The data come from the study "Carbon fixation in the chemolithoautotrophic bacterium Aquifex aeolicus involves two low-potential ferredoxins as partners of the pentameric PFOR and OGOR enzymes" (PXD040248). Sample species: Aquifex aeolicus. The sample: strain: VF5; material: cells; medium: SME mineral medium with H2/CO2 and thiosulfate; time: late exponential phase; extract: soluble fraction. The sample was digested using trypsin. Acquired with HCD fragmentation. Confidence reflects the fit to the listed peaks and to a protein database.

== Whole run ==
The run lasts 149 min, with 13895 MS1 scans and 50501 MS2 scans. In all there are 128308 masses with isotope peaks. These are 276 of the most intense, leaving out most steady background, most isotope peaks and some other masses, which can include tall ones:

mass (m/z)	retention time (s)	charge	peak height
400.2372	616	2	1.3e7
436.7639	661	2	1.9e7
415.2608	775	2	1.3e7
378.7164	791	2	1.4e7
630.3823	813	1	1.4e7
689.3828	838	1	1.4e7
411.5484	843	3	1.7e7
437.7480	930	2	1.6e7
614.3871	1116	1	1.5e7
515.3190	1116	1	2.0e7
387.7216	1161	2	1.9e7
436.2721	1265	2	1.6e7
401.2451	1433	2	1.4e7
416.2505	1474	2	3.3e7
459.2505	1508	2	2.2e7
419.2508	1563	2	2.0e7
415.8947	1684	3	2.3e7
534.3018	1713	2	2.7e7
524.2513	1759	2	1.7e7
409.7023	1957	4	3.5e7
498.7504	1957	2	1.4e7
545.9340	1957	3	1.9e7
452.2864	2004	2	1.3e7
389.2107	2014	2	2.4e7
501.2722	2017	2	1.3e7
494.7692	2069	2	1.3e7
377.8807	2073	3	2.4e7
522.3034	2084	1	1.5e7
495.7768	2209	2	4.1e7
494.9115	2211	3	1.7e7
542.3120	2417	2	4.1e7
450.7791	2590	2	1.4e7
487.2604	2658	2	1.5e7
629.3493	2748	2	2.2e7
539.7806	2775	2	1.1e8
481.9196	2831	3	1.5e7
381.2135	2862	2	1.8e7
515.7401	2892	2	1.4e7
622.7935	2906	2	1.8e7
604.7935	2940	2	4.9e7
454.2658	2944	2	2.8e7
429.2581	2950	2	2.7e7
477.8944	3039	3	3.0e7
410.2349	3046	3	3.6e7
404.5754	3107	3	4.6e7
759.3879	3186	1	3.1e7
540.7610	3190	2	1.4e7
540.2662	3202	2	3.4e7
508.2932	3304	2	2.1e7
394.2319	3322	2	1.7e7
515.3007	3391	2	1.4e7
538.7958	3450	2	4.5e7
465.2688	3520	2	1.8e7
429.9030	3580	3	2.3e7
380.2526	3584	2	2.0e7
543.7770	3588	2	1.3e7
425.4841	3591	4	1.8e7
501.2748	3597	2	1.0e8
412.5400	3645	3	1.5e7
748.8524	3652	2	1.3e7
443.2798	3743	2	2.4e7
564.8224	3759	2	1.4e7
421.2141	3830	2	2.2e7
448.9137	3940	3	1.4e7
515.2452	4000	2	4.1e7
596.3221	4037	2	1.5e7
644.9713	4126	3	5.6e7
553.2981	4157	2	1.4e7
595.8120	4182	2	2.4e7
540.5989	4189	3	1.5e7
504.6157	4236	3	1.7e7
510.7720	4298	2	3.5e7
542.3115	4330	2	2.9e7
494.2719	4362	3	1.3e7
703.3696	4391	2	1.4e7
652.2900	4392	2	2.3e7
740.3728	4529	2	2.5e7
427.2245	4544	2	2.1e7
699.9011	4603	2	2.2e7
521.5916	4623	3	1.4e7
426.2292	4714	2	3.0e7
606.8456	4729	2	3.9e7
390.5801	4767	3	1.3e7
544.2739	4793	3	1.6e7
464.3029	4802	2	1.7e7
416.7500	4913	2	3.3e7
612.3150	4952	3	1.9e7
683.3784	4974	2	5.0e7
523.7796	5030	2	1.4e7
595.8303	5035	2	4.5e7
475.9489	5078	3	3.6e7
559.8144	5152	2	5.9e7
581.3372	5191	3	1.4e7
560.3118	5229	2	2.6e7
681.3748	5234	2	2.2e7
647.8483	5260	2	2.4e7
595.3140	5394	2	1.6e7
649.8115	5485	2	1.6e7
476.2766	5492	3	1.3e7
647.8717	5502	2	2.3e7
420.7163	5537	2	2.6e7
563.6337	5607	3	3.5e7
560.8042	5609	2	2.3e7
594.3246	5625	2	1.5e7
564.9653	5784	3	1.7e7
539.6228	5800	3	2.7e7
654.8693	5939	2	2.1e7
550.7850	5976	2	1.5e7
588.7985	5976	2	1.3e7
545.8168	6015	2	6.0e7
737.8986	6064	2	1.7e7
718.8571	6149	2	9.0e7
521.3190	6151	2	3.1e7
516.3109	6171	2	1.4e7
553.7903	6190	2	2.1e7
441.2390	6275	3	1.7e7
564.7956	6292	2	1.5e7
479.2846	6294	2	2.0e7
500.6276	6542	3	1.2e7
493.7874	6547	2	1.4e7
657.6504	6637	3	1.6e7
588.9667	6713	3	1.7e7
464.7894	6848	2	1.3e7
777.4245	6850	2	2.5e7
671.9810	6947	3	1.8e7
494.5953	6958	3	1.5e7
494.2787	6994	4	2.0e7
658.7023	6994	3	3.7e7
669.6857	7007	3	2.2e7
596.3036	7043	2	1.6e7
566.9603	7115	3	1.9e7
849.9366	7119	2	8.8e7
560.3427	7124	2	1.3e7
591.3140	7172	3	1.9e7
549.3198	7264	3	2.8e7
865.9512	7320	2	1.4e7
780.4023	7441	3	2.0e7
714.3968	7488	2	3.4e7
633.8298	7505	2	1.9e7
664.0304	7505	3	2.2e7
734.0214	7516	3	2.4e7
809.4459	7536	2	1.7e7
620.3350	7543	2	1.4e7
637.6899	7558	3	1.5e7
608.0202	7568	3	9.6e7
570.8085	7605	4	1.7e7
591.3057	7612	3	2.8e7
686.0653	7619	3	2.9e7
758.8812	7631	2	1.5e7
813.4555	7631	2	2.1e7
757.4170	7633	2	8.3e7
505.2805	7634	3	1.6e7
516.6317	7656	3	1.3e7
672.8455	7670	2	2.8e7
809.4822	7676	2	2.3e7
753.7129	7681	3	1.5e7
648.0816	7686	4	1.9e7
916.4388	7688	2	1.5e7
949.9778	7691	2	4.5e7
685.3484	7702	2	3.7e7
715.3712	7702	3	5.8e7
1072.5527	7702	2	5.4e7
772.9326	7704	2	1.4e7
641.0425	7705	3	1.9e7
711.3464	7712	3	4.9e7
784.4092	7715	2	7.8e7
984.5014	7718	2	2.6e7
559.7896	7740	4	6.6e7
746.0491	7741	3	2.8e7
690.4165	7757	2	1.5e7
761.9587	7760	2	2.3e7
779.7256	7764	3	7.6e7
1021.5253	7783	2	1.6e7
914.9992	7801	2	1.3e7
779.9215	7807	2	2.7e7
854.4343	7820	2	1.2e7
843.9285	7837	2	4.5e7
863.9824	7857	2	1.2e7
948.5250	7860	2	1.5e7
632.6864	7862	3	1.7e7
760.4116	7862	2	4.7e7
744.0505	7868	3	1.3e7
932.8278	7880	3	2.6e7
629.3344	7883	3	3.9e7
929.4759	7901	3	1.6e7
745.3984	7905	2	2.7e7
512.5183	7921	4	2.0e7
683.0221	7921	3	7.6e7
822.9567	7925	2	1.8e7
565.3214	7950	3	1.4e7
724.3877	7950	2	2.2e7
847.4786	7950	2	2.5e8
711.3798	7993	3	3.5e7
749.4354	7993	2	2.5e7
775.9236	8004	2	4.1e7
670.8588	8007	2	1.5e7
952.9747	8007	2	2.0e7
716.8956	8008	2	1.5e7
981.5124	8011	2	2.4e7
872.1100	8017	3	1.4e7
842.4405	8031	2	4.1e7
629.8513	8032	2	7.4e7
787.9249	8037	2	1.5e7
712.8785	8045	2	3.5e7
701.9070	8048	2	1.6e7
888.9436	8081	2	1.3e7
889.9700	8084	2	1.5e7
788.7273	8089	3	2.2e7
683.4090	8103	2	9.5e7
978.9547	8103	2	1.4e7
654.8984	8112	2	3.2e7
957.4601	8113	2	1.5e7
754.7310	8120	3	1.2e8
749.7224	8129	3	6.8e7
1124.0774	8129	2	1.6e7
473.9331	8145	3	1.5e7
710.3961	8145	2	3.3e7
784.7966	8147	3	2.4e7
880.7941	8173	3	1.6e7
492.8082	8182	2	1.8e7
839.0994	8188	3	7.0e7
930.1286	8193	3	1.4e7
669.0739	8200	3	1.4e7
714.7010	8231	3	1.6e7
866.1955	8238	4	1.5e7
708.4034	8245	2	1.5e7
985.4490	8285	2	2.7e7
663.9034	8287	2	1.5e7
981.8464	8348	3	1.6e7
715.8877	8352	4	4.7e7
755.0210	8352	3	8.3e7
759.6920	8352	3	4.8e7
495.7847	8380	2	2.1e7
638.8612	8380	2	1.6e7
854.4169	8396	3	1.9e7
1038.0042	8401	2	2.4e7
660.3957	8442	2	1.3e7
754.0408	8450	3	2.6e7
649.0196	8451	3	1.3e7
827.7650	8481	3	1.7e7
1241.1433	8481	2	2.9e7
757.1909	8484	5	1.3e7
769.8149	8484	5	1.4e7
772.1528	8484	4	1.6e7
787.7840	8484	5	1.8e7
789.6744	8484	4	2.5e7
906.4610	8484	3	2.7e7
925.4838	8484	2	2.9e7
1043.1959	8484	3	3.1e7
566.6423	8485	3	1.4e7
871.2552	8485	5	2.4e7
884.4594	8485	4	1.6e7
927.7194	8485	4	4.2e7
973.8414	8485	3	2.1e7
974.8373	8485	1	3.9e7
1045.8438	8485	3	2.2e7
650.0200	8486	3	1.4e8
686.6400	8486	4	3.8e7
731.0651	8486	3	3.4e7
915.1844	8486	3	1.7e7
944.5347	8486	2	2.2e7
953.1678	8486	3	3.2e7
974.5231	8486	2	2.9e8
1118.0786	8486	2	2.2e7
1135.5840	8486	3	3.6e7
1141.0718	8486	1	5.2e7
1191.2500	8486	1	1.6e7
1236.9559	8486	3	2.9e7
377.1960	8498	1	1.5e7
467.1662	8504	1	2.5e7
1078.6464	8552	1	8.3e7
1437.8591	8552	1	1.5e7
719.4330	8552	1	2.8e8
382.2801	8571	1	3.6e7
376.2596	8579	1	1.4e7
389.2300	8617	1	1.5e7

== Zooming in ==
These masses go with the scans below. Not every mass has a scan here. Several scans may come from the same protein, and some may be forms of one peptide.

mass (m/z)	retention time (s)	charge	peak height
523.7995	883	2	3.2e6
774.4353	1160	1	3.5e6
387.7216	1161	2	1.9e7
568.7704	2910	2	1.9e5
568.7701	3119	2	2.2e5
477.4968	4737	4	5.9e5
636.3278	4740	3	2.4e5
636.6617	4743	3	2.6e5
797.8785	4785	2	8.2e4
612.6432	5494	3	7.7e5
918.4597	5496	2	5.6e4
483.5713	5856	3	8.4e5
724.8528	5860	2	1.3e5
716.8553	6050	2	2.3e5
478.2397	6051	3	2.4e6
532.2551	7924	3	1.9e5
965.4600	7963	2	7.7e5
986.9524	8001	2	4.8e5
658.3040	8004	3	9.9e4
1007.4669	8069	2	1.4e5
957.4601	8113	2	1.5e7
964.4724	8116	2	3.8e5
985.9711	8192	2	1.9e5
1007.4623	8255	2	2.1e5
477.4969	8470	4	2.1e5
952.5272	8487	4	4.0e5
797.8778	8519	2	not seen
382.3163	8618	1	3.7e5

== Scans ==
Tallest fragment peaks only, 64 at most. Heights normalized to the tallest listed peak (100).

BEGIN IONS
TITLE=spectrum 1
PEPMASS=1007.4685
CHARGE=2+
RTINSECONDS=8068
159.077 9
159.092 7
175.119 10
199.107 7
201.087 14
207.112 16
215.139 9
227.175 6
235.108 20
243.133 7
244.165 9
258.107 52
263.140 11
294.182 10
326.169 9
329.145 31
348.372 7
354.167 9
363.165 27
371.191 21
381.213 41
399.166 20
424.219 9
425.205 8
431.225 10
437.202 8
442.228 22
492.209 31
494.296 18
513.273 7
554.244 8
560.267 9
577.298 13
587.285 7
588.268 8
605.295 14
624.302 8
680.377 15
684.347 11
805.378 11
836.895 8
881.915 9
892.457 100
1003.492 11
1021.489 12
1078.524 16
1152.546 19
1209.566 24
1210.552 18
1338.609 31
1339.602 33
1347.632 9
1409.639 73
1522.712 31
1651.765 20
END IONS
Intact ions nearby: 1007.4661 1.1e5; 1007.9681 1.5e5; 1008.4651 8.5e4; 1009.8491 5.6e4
Interpreted peaks:
ion	m/z
imm W	159.092
int AE	201.087
a2	207.112
int EL-CO	215.139
b2	235.108
int EL	243.133
int QE	258.107
y2	294.182
int AQE	329.145
b3	363.165
int QEL	371.191
y3	381.213
int PDW	399.166
int AQEL	442.228
b4	492.209
y4	494.296
a5	577.298
b5-H2O	587.285
b5-NH3	588.268
b5	605.295
y5	680.377
b7	805.378
y14-NH3²⁺	881.915
y7	892.457
y8-H2O	1003.492
y8	1021.489
y9	1209.566
y10	1338.609
y10 isotope	1339.602
y11	1409.639
y12	1522.712
y13	1651.765
Proposed sequence: YAQELAEM(+57.02)EPDWISFK
Est. probability: 0.35
Close rivals: YAQELAEME(+57.02)PDWISFK 0.25; YAQELAE(+57.02)MEPDWISFK 0.10
Same sequence; the site is what is uncertain.
From: Pyruvate carboxylase c-terminal domain (pycA, O67484), if the peptide is right

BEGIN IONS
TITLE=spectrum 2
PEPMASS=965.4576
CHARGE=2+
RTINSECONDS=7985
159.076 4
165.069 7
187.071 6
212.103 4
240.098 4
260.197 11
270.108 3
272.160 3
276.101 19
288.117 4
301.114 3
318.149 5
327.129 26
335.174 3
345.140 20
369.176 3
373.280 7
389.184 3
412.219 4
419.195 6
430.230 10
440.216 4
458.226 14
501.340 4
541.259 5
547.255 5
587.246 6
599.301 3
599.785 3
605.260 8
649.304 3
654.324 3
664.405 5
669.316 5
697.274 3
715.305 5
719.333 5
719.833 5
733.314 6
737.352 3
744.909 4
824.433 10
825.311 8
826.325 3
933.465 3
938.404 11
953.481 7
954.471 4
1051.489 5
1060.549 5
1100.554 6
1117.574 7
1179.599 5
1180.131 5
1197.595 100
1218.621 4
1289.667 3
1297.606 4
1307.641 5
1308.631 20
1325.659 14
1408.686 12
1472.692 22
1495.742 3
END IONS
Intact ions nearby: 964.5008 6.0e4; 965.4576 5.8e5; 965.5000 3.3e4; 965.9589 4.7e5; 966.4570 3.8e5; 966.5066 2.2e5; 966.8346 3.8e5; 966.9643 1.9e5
Interpreted peaks:
ion	m/z
a2	159.076
b2	187.071
y2	260.197
b3-H2O	270.108
int TGI	272.160
int M(+15.99)Q	276.101
b3	288.117
int GIM(+15.99)	318.149
b4-H2O	327.129
b4	345.140
y3	373.280
int IM(+15.99)Q	389.184
int TGIM(+15.99)	419.195
a5	430.230
b5-H2O	440.216
b5	458.226
y4	501.340
b6-CH4SO	541.259
b6-H2O	587.246
y9²⁺	599.301
b6	605.260
y10-H2O²⁺	654.324
y5	664.405
b7-CH4SO	669.316
b7-H2O	715.305
b7	733.314
y6	824.433
y7	953.481
y8	1100.554
y9-H2O	1179.599
y9	1197.595
y10-H2O	1307.641
y10-NH3	1308.631
y10	1325.659
y11-CH4SO	1408.686
y11	1472.692
Proposed sequence: DATGIM(+15.99)QPFEC(+57.02)YQIIK
Est. probability: 0.99
Close rivals: n/a
From: Pyruvate carboxylase c-terminal domain (pycA, O67484)

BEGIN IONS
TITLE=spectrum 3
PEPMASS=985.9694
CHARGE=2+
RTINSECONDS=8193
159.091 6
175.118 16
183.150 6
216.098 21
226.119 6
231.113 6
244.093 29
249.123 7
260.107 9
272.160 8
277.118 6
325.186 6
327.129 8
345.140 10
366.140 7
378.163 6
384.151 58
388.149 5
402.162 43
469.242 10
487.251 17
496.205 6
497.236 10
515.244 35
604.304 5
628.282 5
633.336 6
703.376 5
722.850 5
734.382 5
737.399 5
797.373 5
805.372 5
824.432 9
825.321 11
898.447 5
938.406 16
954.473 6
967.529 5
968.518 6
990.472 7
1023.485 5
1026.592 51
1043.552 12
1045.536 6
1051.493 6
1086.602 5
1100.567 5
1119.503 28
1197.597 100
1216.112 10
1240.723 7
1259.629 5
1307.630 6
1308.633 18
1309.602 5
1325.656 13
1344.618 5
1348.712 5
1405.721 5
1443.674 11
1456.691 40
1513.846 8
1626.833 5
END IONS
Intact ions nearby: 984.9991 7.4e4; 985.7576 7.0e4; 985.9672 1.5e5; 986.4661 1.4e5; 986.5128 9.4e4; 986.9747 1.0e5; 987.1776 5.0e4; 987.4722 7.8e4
Interpreted peaks:
ion	m/z
a2	216.098
int QP	226.119
b2	244.093
int FE-CO	249.123
int MQ	260.107
int TGI	272.160
int FE	277.118
b3-H2O	327.129
b3	345.140
b4-H2O	384.151
b4	402.162
a5	487.251
b5-H2O	497.236
b5	515.244
b6-H2O	628.282
y6	824.432
int PFEC(+57.02)YQ	825.321
y9	1197.597
y10-NH3	1308.633
y10	1325.656
y11	1456.691
Proposed sequence: (+57.02)-DATGIMQPFEC(+57.02)YQIIK
Est. probability: 0.25
Close rivals: D(+57.02)ATGIMQPFEC(+57.02)YQIIK 0.15
Same sequence; the site is what is uncertain.
From: Pyruvate carboxylase c-terminal domain (pycA, O67484), if the peptide is right

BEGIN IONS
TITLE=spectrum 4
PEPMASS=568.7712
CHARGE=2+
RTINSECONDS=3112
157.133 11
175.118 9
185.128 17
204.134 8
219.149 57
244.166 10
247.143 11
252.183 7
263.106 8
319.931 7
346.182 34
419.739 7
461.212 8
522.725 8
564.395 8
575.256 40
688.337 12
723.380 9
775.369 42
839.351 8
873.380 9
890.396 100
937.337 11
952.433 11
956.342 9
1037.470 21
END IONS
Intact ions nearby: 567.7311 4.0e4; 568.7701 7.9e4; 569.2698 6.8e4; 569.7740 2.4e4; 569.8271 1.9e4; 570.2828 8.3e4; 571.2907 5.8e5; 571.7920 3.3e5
Interpreted peaks:
ion	m/z
y1	175.118
a2	219.149
b2	247.143
y3	461.212
y4	575.256
y5	688.337
y6	775.369
y7-NH3	873.380
y7	890.396
y8	1037.470
Proposed sequence: VFDSLND(+57.02)NR
Est. probability: 0.30
Close rivals: n/a
From: Pyruvate carboxylase c-terminal domain (pycA, O67484), if the peptide is right

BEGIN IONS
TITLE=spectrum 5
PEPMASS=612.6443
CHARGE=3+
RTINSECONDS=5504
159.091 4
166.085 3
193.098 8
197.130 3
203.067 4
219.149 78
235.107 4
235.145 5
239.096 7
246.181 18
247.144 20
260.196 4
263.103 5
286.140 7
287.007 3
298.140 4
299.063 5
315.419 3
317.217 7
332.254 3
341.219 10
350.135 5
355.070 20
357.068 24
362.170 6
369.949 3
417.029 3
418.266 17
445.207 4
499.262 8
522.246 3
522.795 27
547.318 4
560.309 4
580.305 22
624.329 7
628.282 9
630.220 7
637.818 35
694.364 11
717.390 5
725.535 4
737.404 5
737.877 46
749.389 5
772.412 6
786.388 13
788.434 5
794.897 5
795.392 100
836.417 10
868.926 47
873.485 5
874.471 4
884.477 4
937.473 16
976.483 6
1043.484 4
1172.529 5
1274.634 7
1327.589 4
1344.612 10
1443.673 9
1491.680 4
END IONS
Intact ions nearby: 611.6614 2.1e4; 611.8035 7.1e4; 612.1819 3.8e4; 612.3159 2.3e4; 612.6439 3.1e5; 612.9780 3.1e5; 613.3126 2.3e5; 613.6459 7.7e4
Interpreted peaks:
ion	m/z
int DS	203.067
a2	219.149
int FD-CO	235.107
y2	246.181
b2	247.144
int FD	263.103
y3	317.217
int FDS	350.135
b3	362.170
y4	418.266
y9²⁺	522.795
y10²⁺	580.305
y11²⁺	637.818
y12²⁺	694.364
y13²⁺	737.877
y14-H2O²⁺	786.388
y14²⁺	795.392
y15²⁺	868.926
y11	1274.634
Proposed sequence: VFDSLN(+0.98)DNRNIETAVK
Est. probability: 0.98
Close rivals: n/a
From: Pyruvate carboxylase c-terminal domain (pycA, O67484)

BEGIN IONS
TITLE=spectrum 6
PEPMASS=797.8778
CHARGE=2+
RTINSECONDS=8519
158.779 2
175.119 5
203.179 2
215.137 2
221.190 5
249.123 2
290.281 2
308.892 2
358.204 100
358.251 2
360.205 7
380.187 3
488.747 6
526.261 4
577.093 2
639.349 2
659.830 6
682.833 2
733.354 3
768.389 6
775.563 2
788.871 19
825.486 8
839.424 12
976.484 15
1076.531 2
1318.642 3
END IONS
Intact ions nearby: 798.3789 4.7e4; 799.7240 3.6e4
Interpreted peaks:
ion	m/z
y1	175.119
a2	249.123
y8²⁺	488.747
y4	526.261
y5	639.349
y12²⁺	659.830
y13²⁺	733.354
y6	768.389
prec-H2O²⁺	788.871
y7	839.424
y8	976.484
y12	1318.642
Proposed sequence: EFGGEVHAEISYTR
Est. probability: 0.99
Close rivals: n/a
From: Pyruvate carboxylase c-terminal domain (pycA, O67484)

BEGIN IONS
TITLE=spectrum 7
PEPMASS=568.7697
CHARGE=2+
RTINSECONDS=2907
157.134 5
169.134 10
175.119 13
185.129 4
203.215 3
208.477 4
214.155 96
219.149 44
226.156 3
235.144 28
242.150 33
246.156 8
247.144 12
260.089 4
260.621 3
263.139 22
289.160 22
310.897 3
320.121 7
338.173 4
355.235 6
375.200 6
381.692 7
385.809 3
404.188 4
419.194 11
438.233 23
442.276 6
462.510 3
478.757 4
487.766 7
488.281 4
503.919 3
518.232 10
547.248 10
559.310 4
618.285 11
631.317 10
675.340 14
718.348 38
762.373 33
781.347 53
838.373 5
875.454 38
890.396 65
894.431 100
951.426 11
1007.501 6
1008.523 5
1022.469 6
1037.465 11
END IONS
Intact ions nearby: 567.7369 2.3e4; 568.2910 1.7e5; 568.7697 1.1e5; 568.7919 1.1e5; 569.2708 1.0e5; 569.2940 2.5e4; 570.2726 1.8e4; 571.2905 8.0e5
Interpreted peaks:
ion	m/z
y1	175.119
a2	219.149
b2	247.144
y2	289.160
y3	404.188
b3	419.194
y4	518.232
y5	631.317
y6	718.348
y7	890.396
y8	1037.465
Proposed sequence: VFD(+57.02)SLNDNR
Est. probability: 0.90
Close rivals: n/a
From: Pyruvate carboxylase c-terminal domain (pycA, O67484)

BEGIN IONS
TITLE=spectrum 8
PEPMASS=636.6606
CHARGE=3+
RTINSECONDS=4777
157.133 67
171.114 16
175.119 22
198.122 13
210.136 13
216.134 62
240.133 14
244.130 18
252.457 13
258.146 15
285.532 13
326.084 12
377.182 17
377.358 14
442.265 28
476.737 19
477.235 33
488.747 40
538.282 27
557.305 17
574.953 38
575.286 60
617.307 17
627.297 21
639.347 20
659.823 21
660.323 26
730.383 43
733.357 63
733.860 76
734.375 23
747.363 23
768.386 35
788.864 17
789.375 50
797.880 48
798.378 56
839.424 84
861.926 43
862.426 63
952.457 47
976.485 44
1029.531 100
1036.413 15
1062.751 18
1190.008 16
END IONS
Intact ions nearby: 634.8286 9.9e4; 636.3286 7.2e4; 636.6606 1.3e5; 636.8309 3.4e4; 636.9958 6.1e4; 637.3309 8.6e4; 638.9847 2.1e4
Interpreted peaks:
ion	m/z
a2	157.133
y1	175.119
b4	442.265
y8²⁺	488.747
y9²⁺	538.282
y15³⁺	574.953
y15³⁺ isotope	575.286
y5	639.347
y12²⁺	659.823
y12²⁺ isotope	660.323
y13²⁺	733.357
y13²⁺ isotope	733.860
y6	768.386
y14²⁺	797.880
y14²⁺ isotope	798.378
y7	839.424
y15²⁺	861.926
y15²⁺ isotope	862.426
y8	976.485
Proposed sequence: AIKEFGGEVHAEISYTR isolated at M+1
Est. probability: 0.99
Close rivals: n/a
From: Pyruvate carboxylase c-terminal domain (pycA, O67484)

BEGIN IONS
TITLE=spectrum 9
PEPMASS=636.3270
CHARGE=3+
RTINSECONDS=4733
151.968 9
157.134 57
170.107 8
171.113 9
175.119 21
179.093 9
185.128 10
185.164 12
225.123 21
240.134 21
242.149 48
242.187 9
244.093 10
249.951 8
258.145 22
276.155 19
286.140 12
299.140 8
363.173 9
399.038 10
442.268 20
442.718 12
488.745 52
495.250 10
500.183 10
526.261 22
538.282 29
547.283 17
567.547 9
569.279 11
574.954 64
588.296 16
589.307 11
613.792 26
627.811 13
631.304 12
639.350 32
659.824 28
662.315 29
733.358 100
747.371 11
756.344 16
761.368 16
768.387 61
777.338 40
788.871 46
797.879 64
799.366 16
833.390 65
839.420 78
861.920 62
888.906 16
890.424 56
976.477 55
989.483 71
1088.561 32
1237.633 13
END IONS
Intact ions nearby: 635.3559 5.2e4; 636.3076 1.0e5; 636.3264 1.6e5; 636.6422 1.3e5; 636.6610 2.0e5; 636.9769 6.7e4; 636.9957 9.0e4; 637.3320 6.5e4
Against scan 6, the neutral mass is about 312.22 Da heavier. Shared peaks include that scan's y4, y5, y6, y7, y8, y8²⁺, y12²⁺ and y13²⁺.
Interpreted peaks:
ion	m/z
a2	157.134
y1	175.119
b2	185.128
int KE-H2O	240.134
int IK	242.187
int GGE	244.093
int KE	258.145
int GEV	286.140
b4	442.268
y8²⁺	488.745
y4	526.261
y9²⁺	538.282
y15³⁺	574.954
y11²⁺	631.304
y5	639.350
y12²⁺	659.824
y13²⁺	733.358
y6	768.387
y14-H2O²⁺	788.871
y14²⁺	797.879
y7	839.420
y15²⁺	861.920
y8	976.477
Proposed sequence: AIKEFGGEVHAEISYTR
Est. probability: 0.99
Close rivals: n/a
From: Pyruvate carboxylase c-terminal domain (pycA, O67484)
Likely interfering peptide: LQGSGNDFVVIDDRDEK, 3+, precursor 636.31. Ions: b2 242.149, y2 276.155, y4 547.283, y6 777.338, y7 890.424, y8 989.483, y9 1088.561

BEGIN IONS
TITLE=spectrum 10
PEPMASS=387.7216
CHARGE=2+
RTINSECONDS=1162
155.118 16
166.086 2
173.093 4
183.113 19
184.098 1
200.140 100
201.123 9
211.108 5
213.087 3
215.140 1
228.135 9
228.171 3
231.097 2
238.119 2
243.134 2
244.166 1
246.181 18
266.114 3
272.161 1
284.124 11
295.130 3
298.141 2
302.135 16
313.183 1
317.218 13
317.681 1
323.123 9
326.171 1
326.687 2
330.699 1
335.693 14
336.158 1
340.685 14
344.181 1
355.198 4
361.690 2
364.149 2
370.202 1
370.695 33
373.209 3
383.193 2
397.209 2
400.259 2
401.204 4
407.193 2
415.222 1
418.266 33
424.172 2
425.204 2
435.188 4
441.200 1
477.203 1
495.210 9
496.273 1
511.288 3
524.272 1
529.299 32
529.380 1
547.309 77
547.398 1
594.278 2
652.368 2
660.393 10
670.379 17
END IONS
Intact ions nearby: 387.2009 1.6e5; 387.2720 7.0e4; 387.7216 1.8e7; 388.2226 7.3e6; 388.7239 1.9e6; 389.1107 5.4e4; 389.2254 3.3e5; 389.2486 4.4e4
Against scan 5, the neutral mass is about 1061.48 Da lighter. The peaks in common include that scan's y2, y3 and y4.
Interpreted peaks:
ion	m/z
int TA	173.093
a2	200.140
y4-NH3²⁺	201.123
b2-NH3	211.108
int ET-H2O	213.087
int IE-CO	215.140
b2	228.135
y2-H2O	228.171
int ET	231.097
int IE	243.134
y2	246.181
int TAV	272.161
int ETA-H2O	284.124
int ETA	302.135
y3	317.218
int IET-H2O	326.171
y6²⁺	330.699
int IET	344.181
y4-H2O	400.259
int ETAV	401.204
y4	418.266
b4-NH3	441.200
y5-H2O	529.299
y5	547.309
y6	660.393
Proposed sequence: NIETAVK
Est. probability: 0.99
Close rivals: n/a
From: Pyruvate carboxylase c-terminal domain (pycA, O67484)

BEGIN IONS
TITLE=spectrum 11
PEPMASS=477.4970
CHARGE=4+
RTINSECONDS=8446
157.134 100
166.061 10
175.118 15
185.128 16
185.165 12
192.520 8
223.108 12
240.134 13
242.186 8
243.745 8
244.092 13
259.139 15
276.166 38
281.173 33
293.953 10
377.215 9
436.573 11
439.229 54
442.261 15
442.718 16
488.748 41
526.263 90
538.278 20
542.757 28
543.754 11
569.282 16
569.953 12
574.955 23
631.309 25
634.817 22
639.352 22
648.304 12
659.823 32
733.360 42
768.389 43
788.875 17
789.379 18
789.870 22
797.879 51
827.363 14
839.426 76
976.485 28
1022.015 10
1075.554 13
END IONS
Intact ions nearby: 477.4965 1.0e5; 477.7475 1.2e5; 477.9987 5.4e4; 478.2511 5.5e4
Same neutral mass as scan 9, in a different charge state, but 62 min later. Recurring here: that scan's y8, y8²⁺, y9²⁺, y11²⁺, y12²⁺, y13²⁺, y14²⁺ and y15³⁺.
Interpreted peaks:
ion	m/z
a2	157.134
y1	175.118
b2	185.128
int IK	242.186
int GGE	244.092
y2-NH3	259.139
y2	276.166
y3	439.229
b4	442.261
y8²⁺	488.748
y4	526.263
y9²⁺	538.278
y15³⁺	574.955
y11²⁺	631.309
b12²⁺	634.817
y5	639.352
y12²⁺	659.823
y13²⁺	733.360
y6	768.389
y14-H2O²⁺	788.875
y14-H2O²⁺ isotope	789.379
y14²⁺	797.879
y7	839.426
y8	976.485
y9	1075.554
Proposed sequence: AIKEFGGEVHAEISYTR
Est. probability: 0.99
Close rivals: n/a
From: Pyruvate carboxylase c-terminal domain (pycA, O67484)

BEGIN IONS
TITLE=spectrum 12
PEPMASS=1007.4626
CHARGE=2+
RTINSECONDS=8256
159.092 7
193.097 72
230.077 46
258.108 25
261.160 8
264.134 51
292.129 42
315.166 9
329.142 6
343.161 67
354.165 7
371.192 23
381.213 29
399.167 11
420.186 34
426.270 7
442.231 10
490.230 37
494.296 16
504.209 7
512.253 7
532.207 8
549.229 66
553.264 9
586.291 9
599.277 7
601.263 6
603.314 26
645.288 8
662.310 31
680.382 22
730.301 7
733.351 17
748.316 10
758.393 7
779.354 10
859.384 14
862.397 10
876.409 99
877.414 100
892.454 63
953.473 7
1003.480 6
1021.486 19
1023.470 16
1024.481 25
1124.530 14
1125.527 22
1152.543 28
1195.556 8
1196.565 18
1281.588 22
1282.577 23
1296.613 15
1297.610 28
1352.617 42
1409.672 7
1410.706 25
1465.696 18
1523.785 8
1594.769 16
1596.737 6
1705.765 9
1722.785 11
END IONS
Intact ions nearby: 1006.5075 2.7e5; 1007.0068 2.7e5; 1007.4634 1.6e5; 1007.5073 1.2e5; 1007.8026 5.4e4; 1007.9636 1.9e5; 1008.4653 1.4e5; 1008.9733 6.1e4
Interpreted peaks:
ion	m/z
imm W	159.092
a1	193.097
int QE	258.108
a2	264.134
b2	292.129
int AQE	329.142
int QEL	371.192
y3	381.213
int PDW	399.167
b3	420.186
int AQEL	442.231
y4	494.296
int PDWI	512.253
b4-NH3	532.207
b4	549.229
int PDWIS	599.277
b5-NH3	645.288
b5	662.310
y5	680.382
b6	733.351
b7	862.397
y7	892.454
y8-H2O	1003.480
y8	1021.486
y9	1152.543
y10	1281.588
y11	1352.617
y12	1465.696
y13	1594.769
y14-NH3	1705.765
y14	1722.785
Proposed sequence: (+57.02)-YAQELAEMEPDWISFK
Est. probability: 0.65
Close rivals: n/a
From: Pyruvate carboxylase c-terminal domain (pycA, O67484), if the peptide is right

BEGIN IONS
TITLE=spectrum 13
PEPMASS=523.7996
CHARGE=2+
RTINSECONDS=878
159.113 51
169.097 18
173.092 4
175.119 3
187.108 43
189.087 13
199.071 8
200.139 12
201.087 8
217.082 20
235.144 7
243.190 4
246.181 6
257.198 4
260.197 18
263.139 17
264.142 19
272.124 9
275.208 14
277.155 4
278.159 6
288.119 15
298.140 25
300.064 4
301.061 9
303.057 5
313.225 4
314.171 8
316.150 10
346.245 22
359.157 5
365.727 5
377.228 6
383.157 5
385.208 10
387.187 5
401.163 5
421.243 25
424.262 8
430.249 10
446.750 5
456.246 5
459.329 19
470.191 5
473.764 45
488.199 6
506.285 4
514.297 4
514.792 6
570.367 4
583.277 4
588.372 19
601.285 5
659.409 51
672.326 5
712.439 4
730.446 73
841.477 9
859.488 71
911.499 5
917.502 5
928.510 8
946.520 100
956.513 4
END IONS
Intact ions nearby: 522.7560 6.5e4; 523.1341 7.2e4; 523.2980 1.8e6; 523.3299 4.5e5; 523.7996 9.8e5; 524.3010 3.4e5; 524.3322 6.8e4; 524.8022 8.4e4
Interpreted peaks:
ion	m/z
a2	159.113
b2-H2O	169.097
int EA-CO	173.092
b2	187.108
int SE-CO	189.087
int SE-H2O	199.071
int AK	200.139
int EA	201.087
int SE	217.082
y2-H2O	257.198
int EAA	272.124
y2	275.208
int SEA	288.119
b3-H2O	298.140
int IAK	313.225
int AEI	314.171
b3	316.150
y3	346.245
int SEAA	359.157
y7²⁺	365.727
int AAEI	385.208
b4	387.187
int EAAE	401.163
y8-H2O²⁺	421.243
y8²⁺	430.249
y4	459.329
y9²⁺	473.764
prec-H2O²⁺	514.297
y5-H2O	570.367
y5	588.372
y6	659.409
y7-H2O	712.439
y7	730.446
y8-H2O	841.477
y8	859.488
y9-H2O	928.510
y9	946.520
Proposed sequence: VSEAAEIAKK isolated at M+1
Est. probability: 0.99
Close rivals: n/a
From: Pyruvate carboxylase c-terminal domain (pycA, O67484)

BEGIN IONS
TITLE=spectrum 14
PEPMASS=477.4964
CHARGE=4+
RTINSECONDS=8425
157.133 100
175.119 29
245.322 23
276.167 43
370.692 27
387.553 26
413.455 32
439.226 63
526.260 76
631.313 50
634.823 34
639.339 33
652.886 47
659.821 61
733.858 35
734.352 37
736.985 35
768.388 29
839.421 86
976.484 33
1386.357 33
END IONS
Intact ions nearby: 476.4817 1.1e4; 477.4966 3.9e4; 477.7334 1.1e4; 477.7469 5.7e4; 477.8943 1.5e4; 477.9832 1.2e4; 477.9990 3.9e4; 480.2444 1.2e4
Same precursor as scan 11 and at about the same time. The peaks in common include that scan's y3, y4, y5, y6, y7, y8, y11²⁺ and y12²⁺.
Interpreted peaks:
ion	m/z
a2	157.133
y1	175.119
y2	276.167
y3	439.226
y4	526.260
y11²⁺	631.313
b12²⁺	634.823
y5	639.339
y12²⁺	659.821
y6	768.388
y7	839.421
y8	976.484
Proposed sequence: AIKEFGGEVHAEISYTR
Est. probability: 0.99
Close rivals: n/a
From: Pyruvate carboxylase c-terminal domain (pycA, O67484)

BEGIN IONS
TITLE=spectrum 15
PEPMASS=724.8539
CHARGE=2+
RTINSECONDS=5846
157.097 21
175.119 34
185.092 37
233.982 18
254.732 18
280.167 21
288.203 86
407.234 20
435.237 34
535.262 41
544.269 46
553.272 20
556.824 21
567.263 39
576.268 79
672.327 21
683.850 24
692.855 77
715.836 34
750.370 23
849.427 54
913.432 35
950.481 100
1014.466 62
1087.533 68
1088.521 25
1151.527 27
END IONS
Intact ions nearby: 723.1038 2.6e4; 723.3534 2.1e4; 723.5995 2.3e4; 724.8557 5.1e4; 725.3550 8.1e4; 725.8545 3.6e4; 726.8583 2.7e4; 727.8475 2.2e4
Interpreted peaks:
ion	m/z
a2	157.097
y1	175.119
b2	185.092
b3-H2O	280.167
b4	435.237
y8-CH4SO²⁺	544.269
y8-H2O²⁺	567.263
y8²⁺	576.268
y10-H2O²⁺	672.327
prec-CH4SO²⁺	692.855
prec-H2O²⁺	715.836
y5	750.370
y6-CH4SO	849.427
y6	913.432
y7	1014.466
y8-CH4SO	1087.533
y8	1151.527
Proposed sequence: SPIHTYELWM(+15.99)R
Est. probability: 0.99
Close rivals: n/a
From: Pyruvate carboxylase c-terminal domain (pycA, O67484)

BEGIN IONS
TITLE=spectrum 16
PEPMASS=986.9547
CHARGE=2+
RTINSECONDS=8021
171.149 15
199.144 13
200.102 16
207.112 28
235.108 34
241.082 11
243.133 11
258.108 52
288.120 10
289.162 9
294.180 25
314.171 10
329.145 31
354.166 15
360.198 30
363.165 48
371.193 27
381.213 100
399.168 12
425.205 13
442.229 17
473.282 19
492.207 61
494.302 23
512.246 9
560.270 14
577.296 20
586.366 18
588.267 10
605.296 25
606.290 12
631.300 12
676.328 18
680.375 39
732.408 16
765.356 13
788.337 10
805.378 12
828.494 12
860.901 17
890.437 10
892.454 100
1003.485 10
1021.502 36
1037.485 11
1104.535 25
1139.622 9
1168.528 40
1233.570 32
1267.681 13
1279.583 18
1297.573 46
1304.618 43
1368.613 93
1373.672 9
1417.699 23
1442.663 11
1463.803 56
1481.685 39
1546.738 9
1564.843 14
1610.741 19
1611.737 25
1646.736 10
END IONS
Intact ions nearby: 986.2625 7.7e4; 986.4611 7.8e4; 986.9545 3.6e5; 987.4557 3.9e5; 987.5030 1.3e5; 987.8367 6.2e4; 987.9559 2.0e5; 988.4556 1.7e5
Interpreted peaks:
ion	m/z
int AQ	200.102
a2	207.112
b2	235.108
int EL	243.133
int QE	258.108
y2	294.180
int ELA	314.171
int AQE	329.145
b3	363.165
int QEL	371.193
y3	381.213
int PDW	399.168
int AQEL	442.229
b4	492.207
y4	494.302
int PDWI	512.246
a5	577.296
b5-NH3	588.267
b5	605.296
b6	676.328
y5	680.375
b7-NH3	788.337
b7	805.378
y14-H2O²⁺	860.901
y7	892.454
y8-H2O	1003.485
y8	1021.502
y9-CH4SO	1104.535
y9	1168.528
y10-CH4SO	1233.570
y10	1297.573
y11-CH4SO	1304.618
y11	1368.613
y12-CH4SO	1417.699
y12	1481.685
y13-CH4SO	1546.738
y13	1610.741
y13 isotope	1611.737
Proposed sequence: YAQELAEM(+15.99)EPDWISFK
Est. probability: 0.99
Close rivals: n/a
From: Pyruvate carboxylase c-terminal domain (pycA, O67484)

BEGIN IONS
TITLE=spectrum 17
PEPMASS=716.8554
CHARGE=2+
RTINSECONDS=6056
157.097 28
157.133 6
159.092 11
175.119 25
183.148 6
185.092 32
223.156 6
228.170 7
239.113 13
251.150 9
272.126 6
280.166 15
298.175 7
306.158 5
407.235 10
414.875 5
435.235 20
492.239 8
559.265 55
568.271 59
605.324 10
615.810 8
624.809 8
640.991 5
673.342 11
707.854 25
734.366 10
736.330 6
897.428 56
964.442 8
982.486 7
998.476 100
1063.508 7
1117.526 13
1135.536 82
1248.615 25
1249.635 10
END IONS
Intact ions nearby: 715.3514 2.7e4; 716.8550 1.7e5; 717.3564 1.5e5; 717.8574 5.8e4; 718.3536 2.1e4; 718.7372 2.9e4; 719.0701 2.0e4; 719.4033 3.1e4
Relative to scan 15, this peptide measures about 16.00 Da lighter. Shared peaks include that scan's b2, b4 and y1. Shifted by that mass, divided by the ion's charge: scan 15's y5 to 734.366, y6 to 897.428, y7 to 998.476, y8 to 1135.536, y8²⁺ to 568.271.
Interpreted peaks:
ion	m/z
a2	157.097
imm W	159.092
y1	175.119
b2	185.092
int IH-CO	223.156
int HT	239.113
int IH	251.150
b3-H2O	280.166
b3	298.175
y2	306.158
b4	435.235
y3	492.239
y8-H2O²⁺	559.265
y8²⁺	568.271
y4	605.324
y9-H2O²⁺	615.810
y9²⁺	624.809
y10²⁺	673.342
prec-H2O²⁺	707.854
y5	734.366
y6	897.428
y7	998.476
y8-H2O	1117.526
y8	1135.536
y9	1248.615
Proposed sequence: SPIHTYELWMR
Est. probability: 0.99
Close rivals: n/a
From: Pyruvate carboxylase c-terminal domain (pycA, O67484)

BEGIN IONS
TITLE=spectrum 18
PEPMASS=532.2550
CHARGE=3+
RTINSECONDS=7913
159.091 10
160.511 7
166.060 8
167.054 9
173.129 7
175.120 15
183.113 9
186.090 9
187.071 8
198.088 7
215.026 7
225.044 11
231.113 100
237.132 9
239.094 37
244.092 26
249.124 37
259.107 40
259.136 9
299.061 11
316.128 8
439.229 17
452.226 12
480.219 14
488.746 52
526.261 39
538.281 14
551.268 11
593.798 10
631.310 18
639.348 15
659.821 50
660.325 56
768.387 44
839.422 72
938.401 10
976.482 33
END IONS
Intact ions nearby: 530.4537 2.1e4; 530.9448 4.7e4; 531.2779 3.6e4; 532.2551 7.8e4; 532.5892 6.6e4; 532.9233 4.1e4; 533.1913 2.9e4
Same neutral mass as scan 6, at another charge, but 10 min earlier. Shared peaks include that scan's y1, y4, y5, y6, y7, y8, y8²⁺ and y12²⁺.
Interpreted peaks:
ion	m/z
y1	175.120
int GE	187.071
int VH	237.132
int GGE	244.092
a2	249.124
b2-H2O	259.107
b3-H2O	316.128
y3	439.229
y8²⁺	488.746
y4	526.261
y9²⁺	538.281
y10-H2O²⁺	593.798
y11²⁺	631.310
y5	639.348
y12²⁺	659.821
y12²⁺ isotope	660.325
y6	768.387
y7	839.422
b9-H2O	938.401
y8	976.482
Proposed sequence: EFGGEVHAEISYTR
Est. probability: 0.99
Close rivals: n/a
From: Pyruvate carboxylase c-terminal domain (pycA, O67484)

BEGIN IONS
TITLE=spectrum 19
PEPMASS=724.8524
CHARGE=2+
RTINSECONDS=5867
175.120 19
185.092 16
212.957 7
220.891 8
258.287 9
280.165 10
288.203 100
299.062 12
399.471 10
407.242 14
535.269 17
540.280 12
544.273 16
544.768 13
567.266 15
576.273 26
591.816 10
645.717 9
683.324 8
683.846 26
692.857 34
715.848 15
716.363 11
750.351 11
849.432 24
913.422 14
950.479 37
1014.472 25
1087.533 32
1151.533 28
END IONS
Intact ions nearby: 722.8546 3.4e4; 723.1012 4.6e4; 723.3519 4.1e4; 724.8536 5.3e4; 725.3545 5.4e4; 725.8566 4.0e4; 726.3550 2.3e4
The same precursor as scan 15 and at about the same time. Recurring here: scan 15's b2, y1, y6, y7, y8 and y8²⁺.
Interpreted peaks:
ion	m/z
y1	175.120
b2	185.092
b3-H2O	280.165
y8-CH4SO²⁺	544.273
y8-H2O²⁺	567.266
y8²⁺	576.273
prec-CH4SO²⁺	692.857
prec-H2O²⁺	715.848
y5	750.351
y6-CH4SO	849.432
y6	913.422
y7-CH4SO	950.479
y7	1014.472
y8-CH4SO	1087.533
y8	1151.533
Proposed sequence: SPIHTYELWM(+15.99)R
Est. probability: 0.98
Close rivals: n/a
From: Pyruvate carboxylase c-terminal domain (pycA, O67484)

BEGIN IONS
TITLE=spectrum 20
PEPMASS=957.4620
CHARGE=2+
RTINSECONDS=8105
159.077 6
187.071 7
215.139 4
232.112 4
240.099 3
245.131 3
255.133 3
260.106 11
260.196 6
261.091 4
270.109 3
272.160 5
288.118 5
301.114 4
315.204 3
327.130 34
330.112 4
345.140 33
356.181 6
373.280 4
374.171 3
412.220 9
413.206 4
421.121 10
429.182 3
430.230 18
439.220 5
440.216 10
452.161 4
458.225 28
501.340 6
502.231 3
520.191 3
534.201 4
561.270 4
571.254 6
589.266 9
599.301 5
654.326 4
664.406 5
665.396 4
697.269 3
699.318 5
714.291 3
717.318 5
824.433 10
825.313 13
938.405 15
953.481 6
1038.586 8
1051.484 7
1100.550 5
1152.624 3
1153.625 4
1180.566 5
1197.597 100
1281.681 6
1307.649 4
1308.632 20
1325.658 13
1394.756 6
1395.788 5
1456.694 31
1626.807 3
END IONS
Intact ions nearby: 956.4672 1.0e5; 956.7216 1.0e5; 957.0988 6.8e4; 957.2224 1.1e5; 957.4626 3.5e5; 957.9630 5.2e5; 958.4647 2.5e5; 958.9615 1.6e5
Compared with scan 2, this peptide measures about 15.99 Da lighter. Shared peaks include that scan's y4, y5, y6, y7, y8, y9, y9²⁺ and y10. Moved by the same mass: scan 2's b6 to 589.266, b7 to 717.318, y11 to 1456.694.
Interpreted peaks:
ion	m/z
a2	159.077
b2	187.071
int MQ-CO	232.112
int IM	245.131
int MQ	260.106
y2	260.196
b3-H2O	270.109
int TGI	272.160
b3	288.118
b4-H2O	327.130
b4	345.140
y3	373.280
int PFE	374.171
a5	430.230
b5-H2O	440.216
int C(+57.02)YQ	452.161
b5	458.225
y4	501.340
int QPFE	502.231
int PFEC(+57.02)	534.201
a6	561.270
b6-H2O	571.254
b6	589.266
y9²⁺	599.301
y10-H2O²⁺	654.326
y5	664.406
int PFEC(+57.02)Y	697.269
b7-H2O	699.318
b7	717.318
y6	824.433
y7	953.481
y8	1100.550
y9-NH3	1180.566
y9	1197.597
y10-H2O	1307.649
y10-NH3	1308.632
y10	1325.658
y11	1456.694
y13	1626.807
Proposed sequence: DATGIMQPFEC(+57.02)YQIIK
Est. probability: 0.99
Close rivals: n/a
From: Pyruvate carboxylase c-terminal domain (pycA, O67484)
Likely interfering peptide: MEC(+57.02)VLENPYILIYEK, 2+, precursor 957.47. Ions: b2 261.091, b3 421.121, y3 439.220, b4 520.191, y8 1038.586, y9 1152.624, y11 1394.756

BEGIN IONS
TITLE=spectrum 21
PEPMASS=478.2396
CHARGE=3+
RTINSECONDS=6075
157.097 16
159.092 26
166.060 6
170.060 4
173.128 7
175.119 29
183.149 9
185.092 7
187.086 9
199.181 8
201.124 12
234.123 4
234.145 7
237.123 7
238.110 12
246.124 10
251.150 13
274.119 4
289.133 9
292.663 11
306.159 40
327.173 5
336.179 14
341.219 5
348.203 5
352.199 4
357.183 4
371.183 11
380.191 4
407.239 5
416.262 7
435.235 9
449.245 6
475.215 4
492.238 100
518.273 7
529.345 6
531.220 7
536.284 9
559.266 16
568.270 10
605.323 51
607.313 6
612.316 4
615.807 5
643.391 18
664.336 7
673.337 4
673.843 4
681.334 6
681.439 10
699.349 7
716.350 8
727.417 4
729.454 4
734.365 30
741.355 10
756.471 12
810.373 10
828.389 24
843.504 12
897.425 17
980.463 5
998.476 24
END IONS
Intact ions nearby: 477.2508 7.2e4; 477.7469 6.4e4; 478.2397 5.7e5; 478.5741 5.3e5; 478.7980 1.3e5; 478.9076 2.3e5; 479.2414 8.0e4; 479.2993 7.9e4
The same neutral mass as scan 17, in a different charge state and at about the same time. Recurring here: that scan's y2, y3, y4, y5, y6, y7, y8²⁺ and y10²⁺.
Interpreted peaks:
ion	m/z
a2	157.097
imm W	159.092
y1	175.119
b2	185.092
y3-NH3²⁺	238.110
int IH	251.150
y2-NH3	289.133
y2	306.159
int PIH	348.203
int IHT	352.199
a4	407.239
b4	435.235
y3-NH3	475.215
y3	492.238
b5-H2O	518.273
int HTYE	531.220
b5	536.284
y8-H2O²⁺	559.266
y8²⁺	568.270
y4	605.323
int PIHTY	612.316
y9-H2O²⁺	615.807
y10-H2O²⁺	664.336
y10²⁺	673.337
y10²⁺ isotope	673.843
b6-H2O	681.334
b6	699.349
y5-H2O	716.350
y5	734.365
int PIHTYE	741.355
b7-H2O	810.373
b7	828.389
y6	897.425
y7-H2O	980.463
y7	998.476
Proposed sequence: SPIHTYELWMR
Est. probability: 0.99
Close rivals: n/a
From: Pyruvate carboxylase c-terminal domain (pycA, O67484)

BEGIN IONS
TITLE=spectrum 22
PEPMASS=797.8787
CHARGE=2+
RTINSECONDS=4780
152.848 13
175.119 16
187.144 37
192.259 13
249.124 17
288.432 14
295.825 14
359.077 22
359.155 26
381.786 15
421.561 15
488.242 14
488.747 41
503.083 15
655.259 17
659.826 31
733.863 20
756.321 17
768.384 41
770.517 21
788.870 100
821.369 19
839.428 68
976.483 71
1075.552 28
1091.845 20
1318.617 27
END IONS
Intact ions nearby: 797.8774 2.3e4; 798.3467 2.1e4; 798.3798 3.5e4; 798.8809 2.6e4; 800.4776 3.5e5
The same neutral mass as scan 18, in a different charge state, but 52 min earlier. Recurring here: scan 18's y1, y6, y7, y8, y8²⁺ and y12²⁺.
Interpreted peaks:
ion	m/z
y1	175.119
a2	249.124
y8²⁺	488.747
y12²⁺	659.826
b7	756.321
y6	768.384
prec-H2O²⁺	788.870
y7	839.428
y8	976.483
y9	1075.552
y12	1318.617
Proposed sequence: EFGGEVHAEISYTR
Est. probability: 0.90
Close rivals: n/a
From: Pyruvate carboxylase c-terminal domain (pycA, O67484)

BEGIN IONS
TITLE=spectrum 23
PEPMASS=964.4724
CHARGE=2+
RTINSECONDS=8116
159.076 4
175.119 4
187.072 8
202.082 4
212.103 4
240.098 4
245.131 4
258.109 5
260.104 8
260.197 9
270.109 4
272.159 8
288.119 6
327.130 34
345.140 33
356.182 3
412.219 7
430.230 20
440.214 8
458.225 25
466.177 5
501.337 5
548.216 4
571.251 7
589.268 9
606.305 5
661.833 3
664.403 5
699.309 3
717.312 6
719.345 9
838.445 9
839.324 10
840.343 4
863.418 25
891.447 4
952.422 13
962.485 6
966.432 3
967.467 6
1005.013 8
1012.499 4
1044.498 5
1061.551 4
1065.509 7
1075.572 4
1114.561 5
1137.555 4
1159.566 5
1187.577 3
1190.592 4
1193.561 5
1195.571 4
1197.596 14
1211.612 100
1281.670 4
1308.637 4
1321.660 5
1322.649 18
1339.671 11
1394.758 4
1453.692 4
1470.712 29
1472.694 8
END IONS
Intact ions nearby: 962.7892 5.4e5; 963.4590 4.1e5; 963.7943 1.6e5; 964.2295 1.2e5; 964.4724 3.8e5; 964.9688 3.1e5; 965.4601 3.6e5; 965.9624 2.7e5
Compared with scan 20, the neutral mass is about 14.02 Da heavier. The peaks in common include that scan's b2, b3, b4, b5, b6, y2, y4 and y5. Shifted by that mass, divided by the ion's charge: scan 20's y6 to 838.445, y8 to 1114.561, y9 to 1211.612, y9²⁺ to 606.305, y10 to 1339.671.
Interpreted peaks:
ion	m/z
a2	159.076
b2	187.072
int IM	245.131
int MQ	260.104
y2	260.197
b3-H2O	270.109
int TGI	272.159
b3	288.119
b4-H2O	327.130
b4	345.140
a5	430.230
b5-H2O	440.214
b5	458.225
int C(+71.04)YQ	466.177
y4	501.337
int PFEC(+71.04)	548.216
b6-H2O	571.251
b6	589.268
y9²⁺	606.305
y5	664.403
b7-H2O	699.309
y6	838.445
y8	1114.561
y9	1211.612
y10-H2O	1321.660
y10-NH3	1322.649
y10	1339.671
y11-NH3	1453.692
y11	1470.712
Proposed sequence: DATGIMQPFEC(+71.04)YQIIK
Est. probability: 0.90
Close rivals: n/a
From: Pyruvate carboxylase c-terminal domain (pycA, O67484)

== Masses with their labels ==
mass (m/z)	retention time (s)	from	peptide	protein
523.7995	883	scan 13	VSEAAEIAKK isolated at M+1	pycA
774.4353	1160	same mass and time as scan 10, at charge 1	NIETAVK	pycA
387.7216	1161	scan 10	NIETAVK	pycA
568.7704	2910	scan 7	VFD(+57.02)SLNDNR	pycA
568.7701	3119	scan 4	VFDSLND(+57.02)NR (only a guess)	pycA, if the peptide is right
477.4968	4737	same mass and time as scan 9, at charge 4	AIKEFGGEVHAEISYTR	pycA
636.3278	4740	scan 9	AIKEFGGEVHAEISYTR	pycA
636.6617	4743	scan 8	AIKEFGGEVHAEISYTR isolated at M+1	pycA
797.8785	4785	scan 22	EFGGEVHAEISYTR	pycA
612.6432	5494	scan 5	VFDSLN(+0.98)DNRNIETAVK	pycA
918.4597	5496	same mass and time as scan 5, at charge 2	VFDSLN(+0.98)DNRNIETAVK	pycA
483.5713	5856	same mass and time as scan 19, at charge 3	SPIHTYELWM(+15.99)R	pycA
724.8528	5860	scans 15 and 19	SPIHTYELWM(+15.99)R	pycA
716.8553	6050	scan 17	SPIHTYELWMR	pycA
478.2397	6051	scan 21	SPIHTYELWMR	pycA
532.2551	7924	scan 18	EFGGEVHAEISYTR	pycA
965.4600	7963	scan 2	DATGIM(+15.99)QPFEC(+57.02)YQIIK	pycA
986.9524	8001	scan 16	YAQELAEM(+15.99)EPDWISFK	pycA
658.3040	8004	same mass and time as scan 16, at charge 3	YAQELAEM(+15.99)EPDWISFK	pycA
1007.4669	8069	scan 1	YAQELAEM(+57.02)EPDWISFK (only a guess)	pycA, if the peptide is right
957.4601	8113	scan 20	DATGIMQPFEC(+57.02)YQIIK	pycA
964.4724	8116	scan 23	DATGIMQPFEC(+71.04)YQIIK	pycA
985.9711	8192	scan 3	(+57.02)-DATGIMQPFEC(+57.02)YQIIK (only a guess)	pycA, if the peptide is right
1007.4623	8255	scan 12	(+57.02)-YAQELAEMEPDWISFK (uncertain)	pycA, if the peptide is right
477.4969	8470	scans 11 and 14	AIKEFGGEVHAEISYTR	pycA
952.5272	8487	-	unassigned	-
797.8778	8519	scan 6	EFGGEVHAEISYTR	pycA
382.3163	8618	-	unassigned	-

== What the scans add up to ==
- Scans 2, 5, 6, 7, 8, 9, 10, 11, 13, 14, 15, 16, 17, 18, 19, 20, 21, 22 and 23: 9 peptides of Pyruvate carboxylase c-terminal domain (pycA, O67484). These scans cover residues 138-213 and 288-297 of its 655 residues. Scans 1, 3, 4 and 12 may belong here too.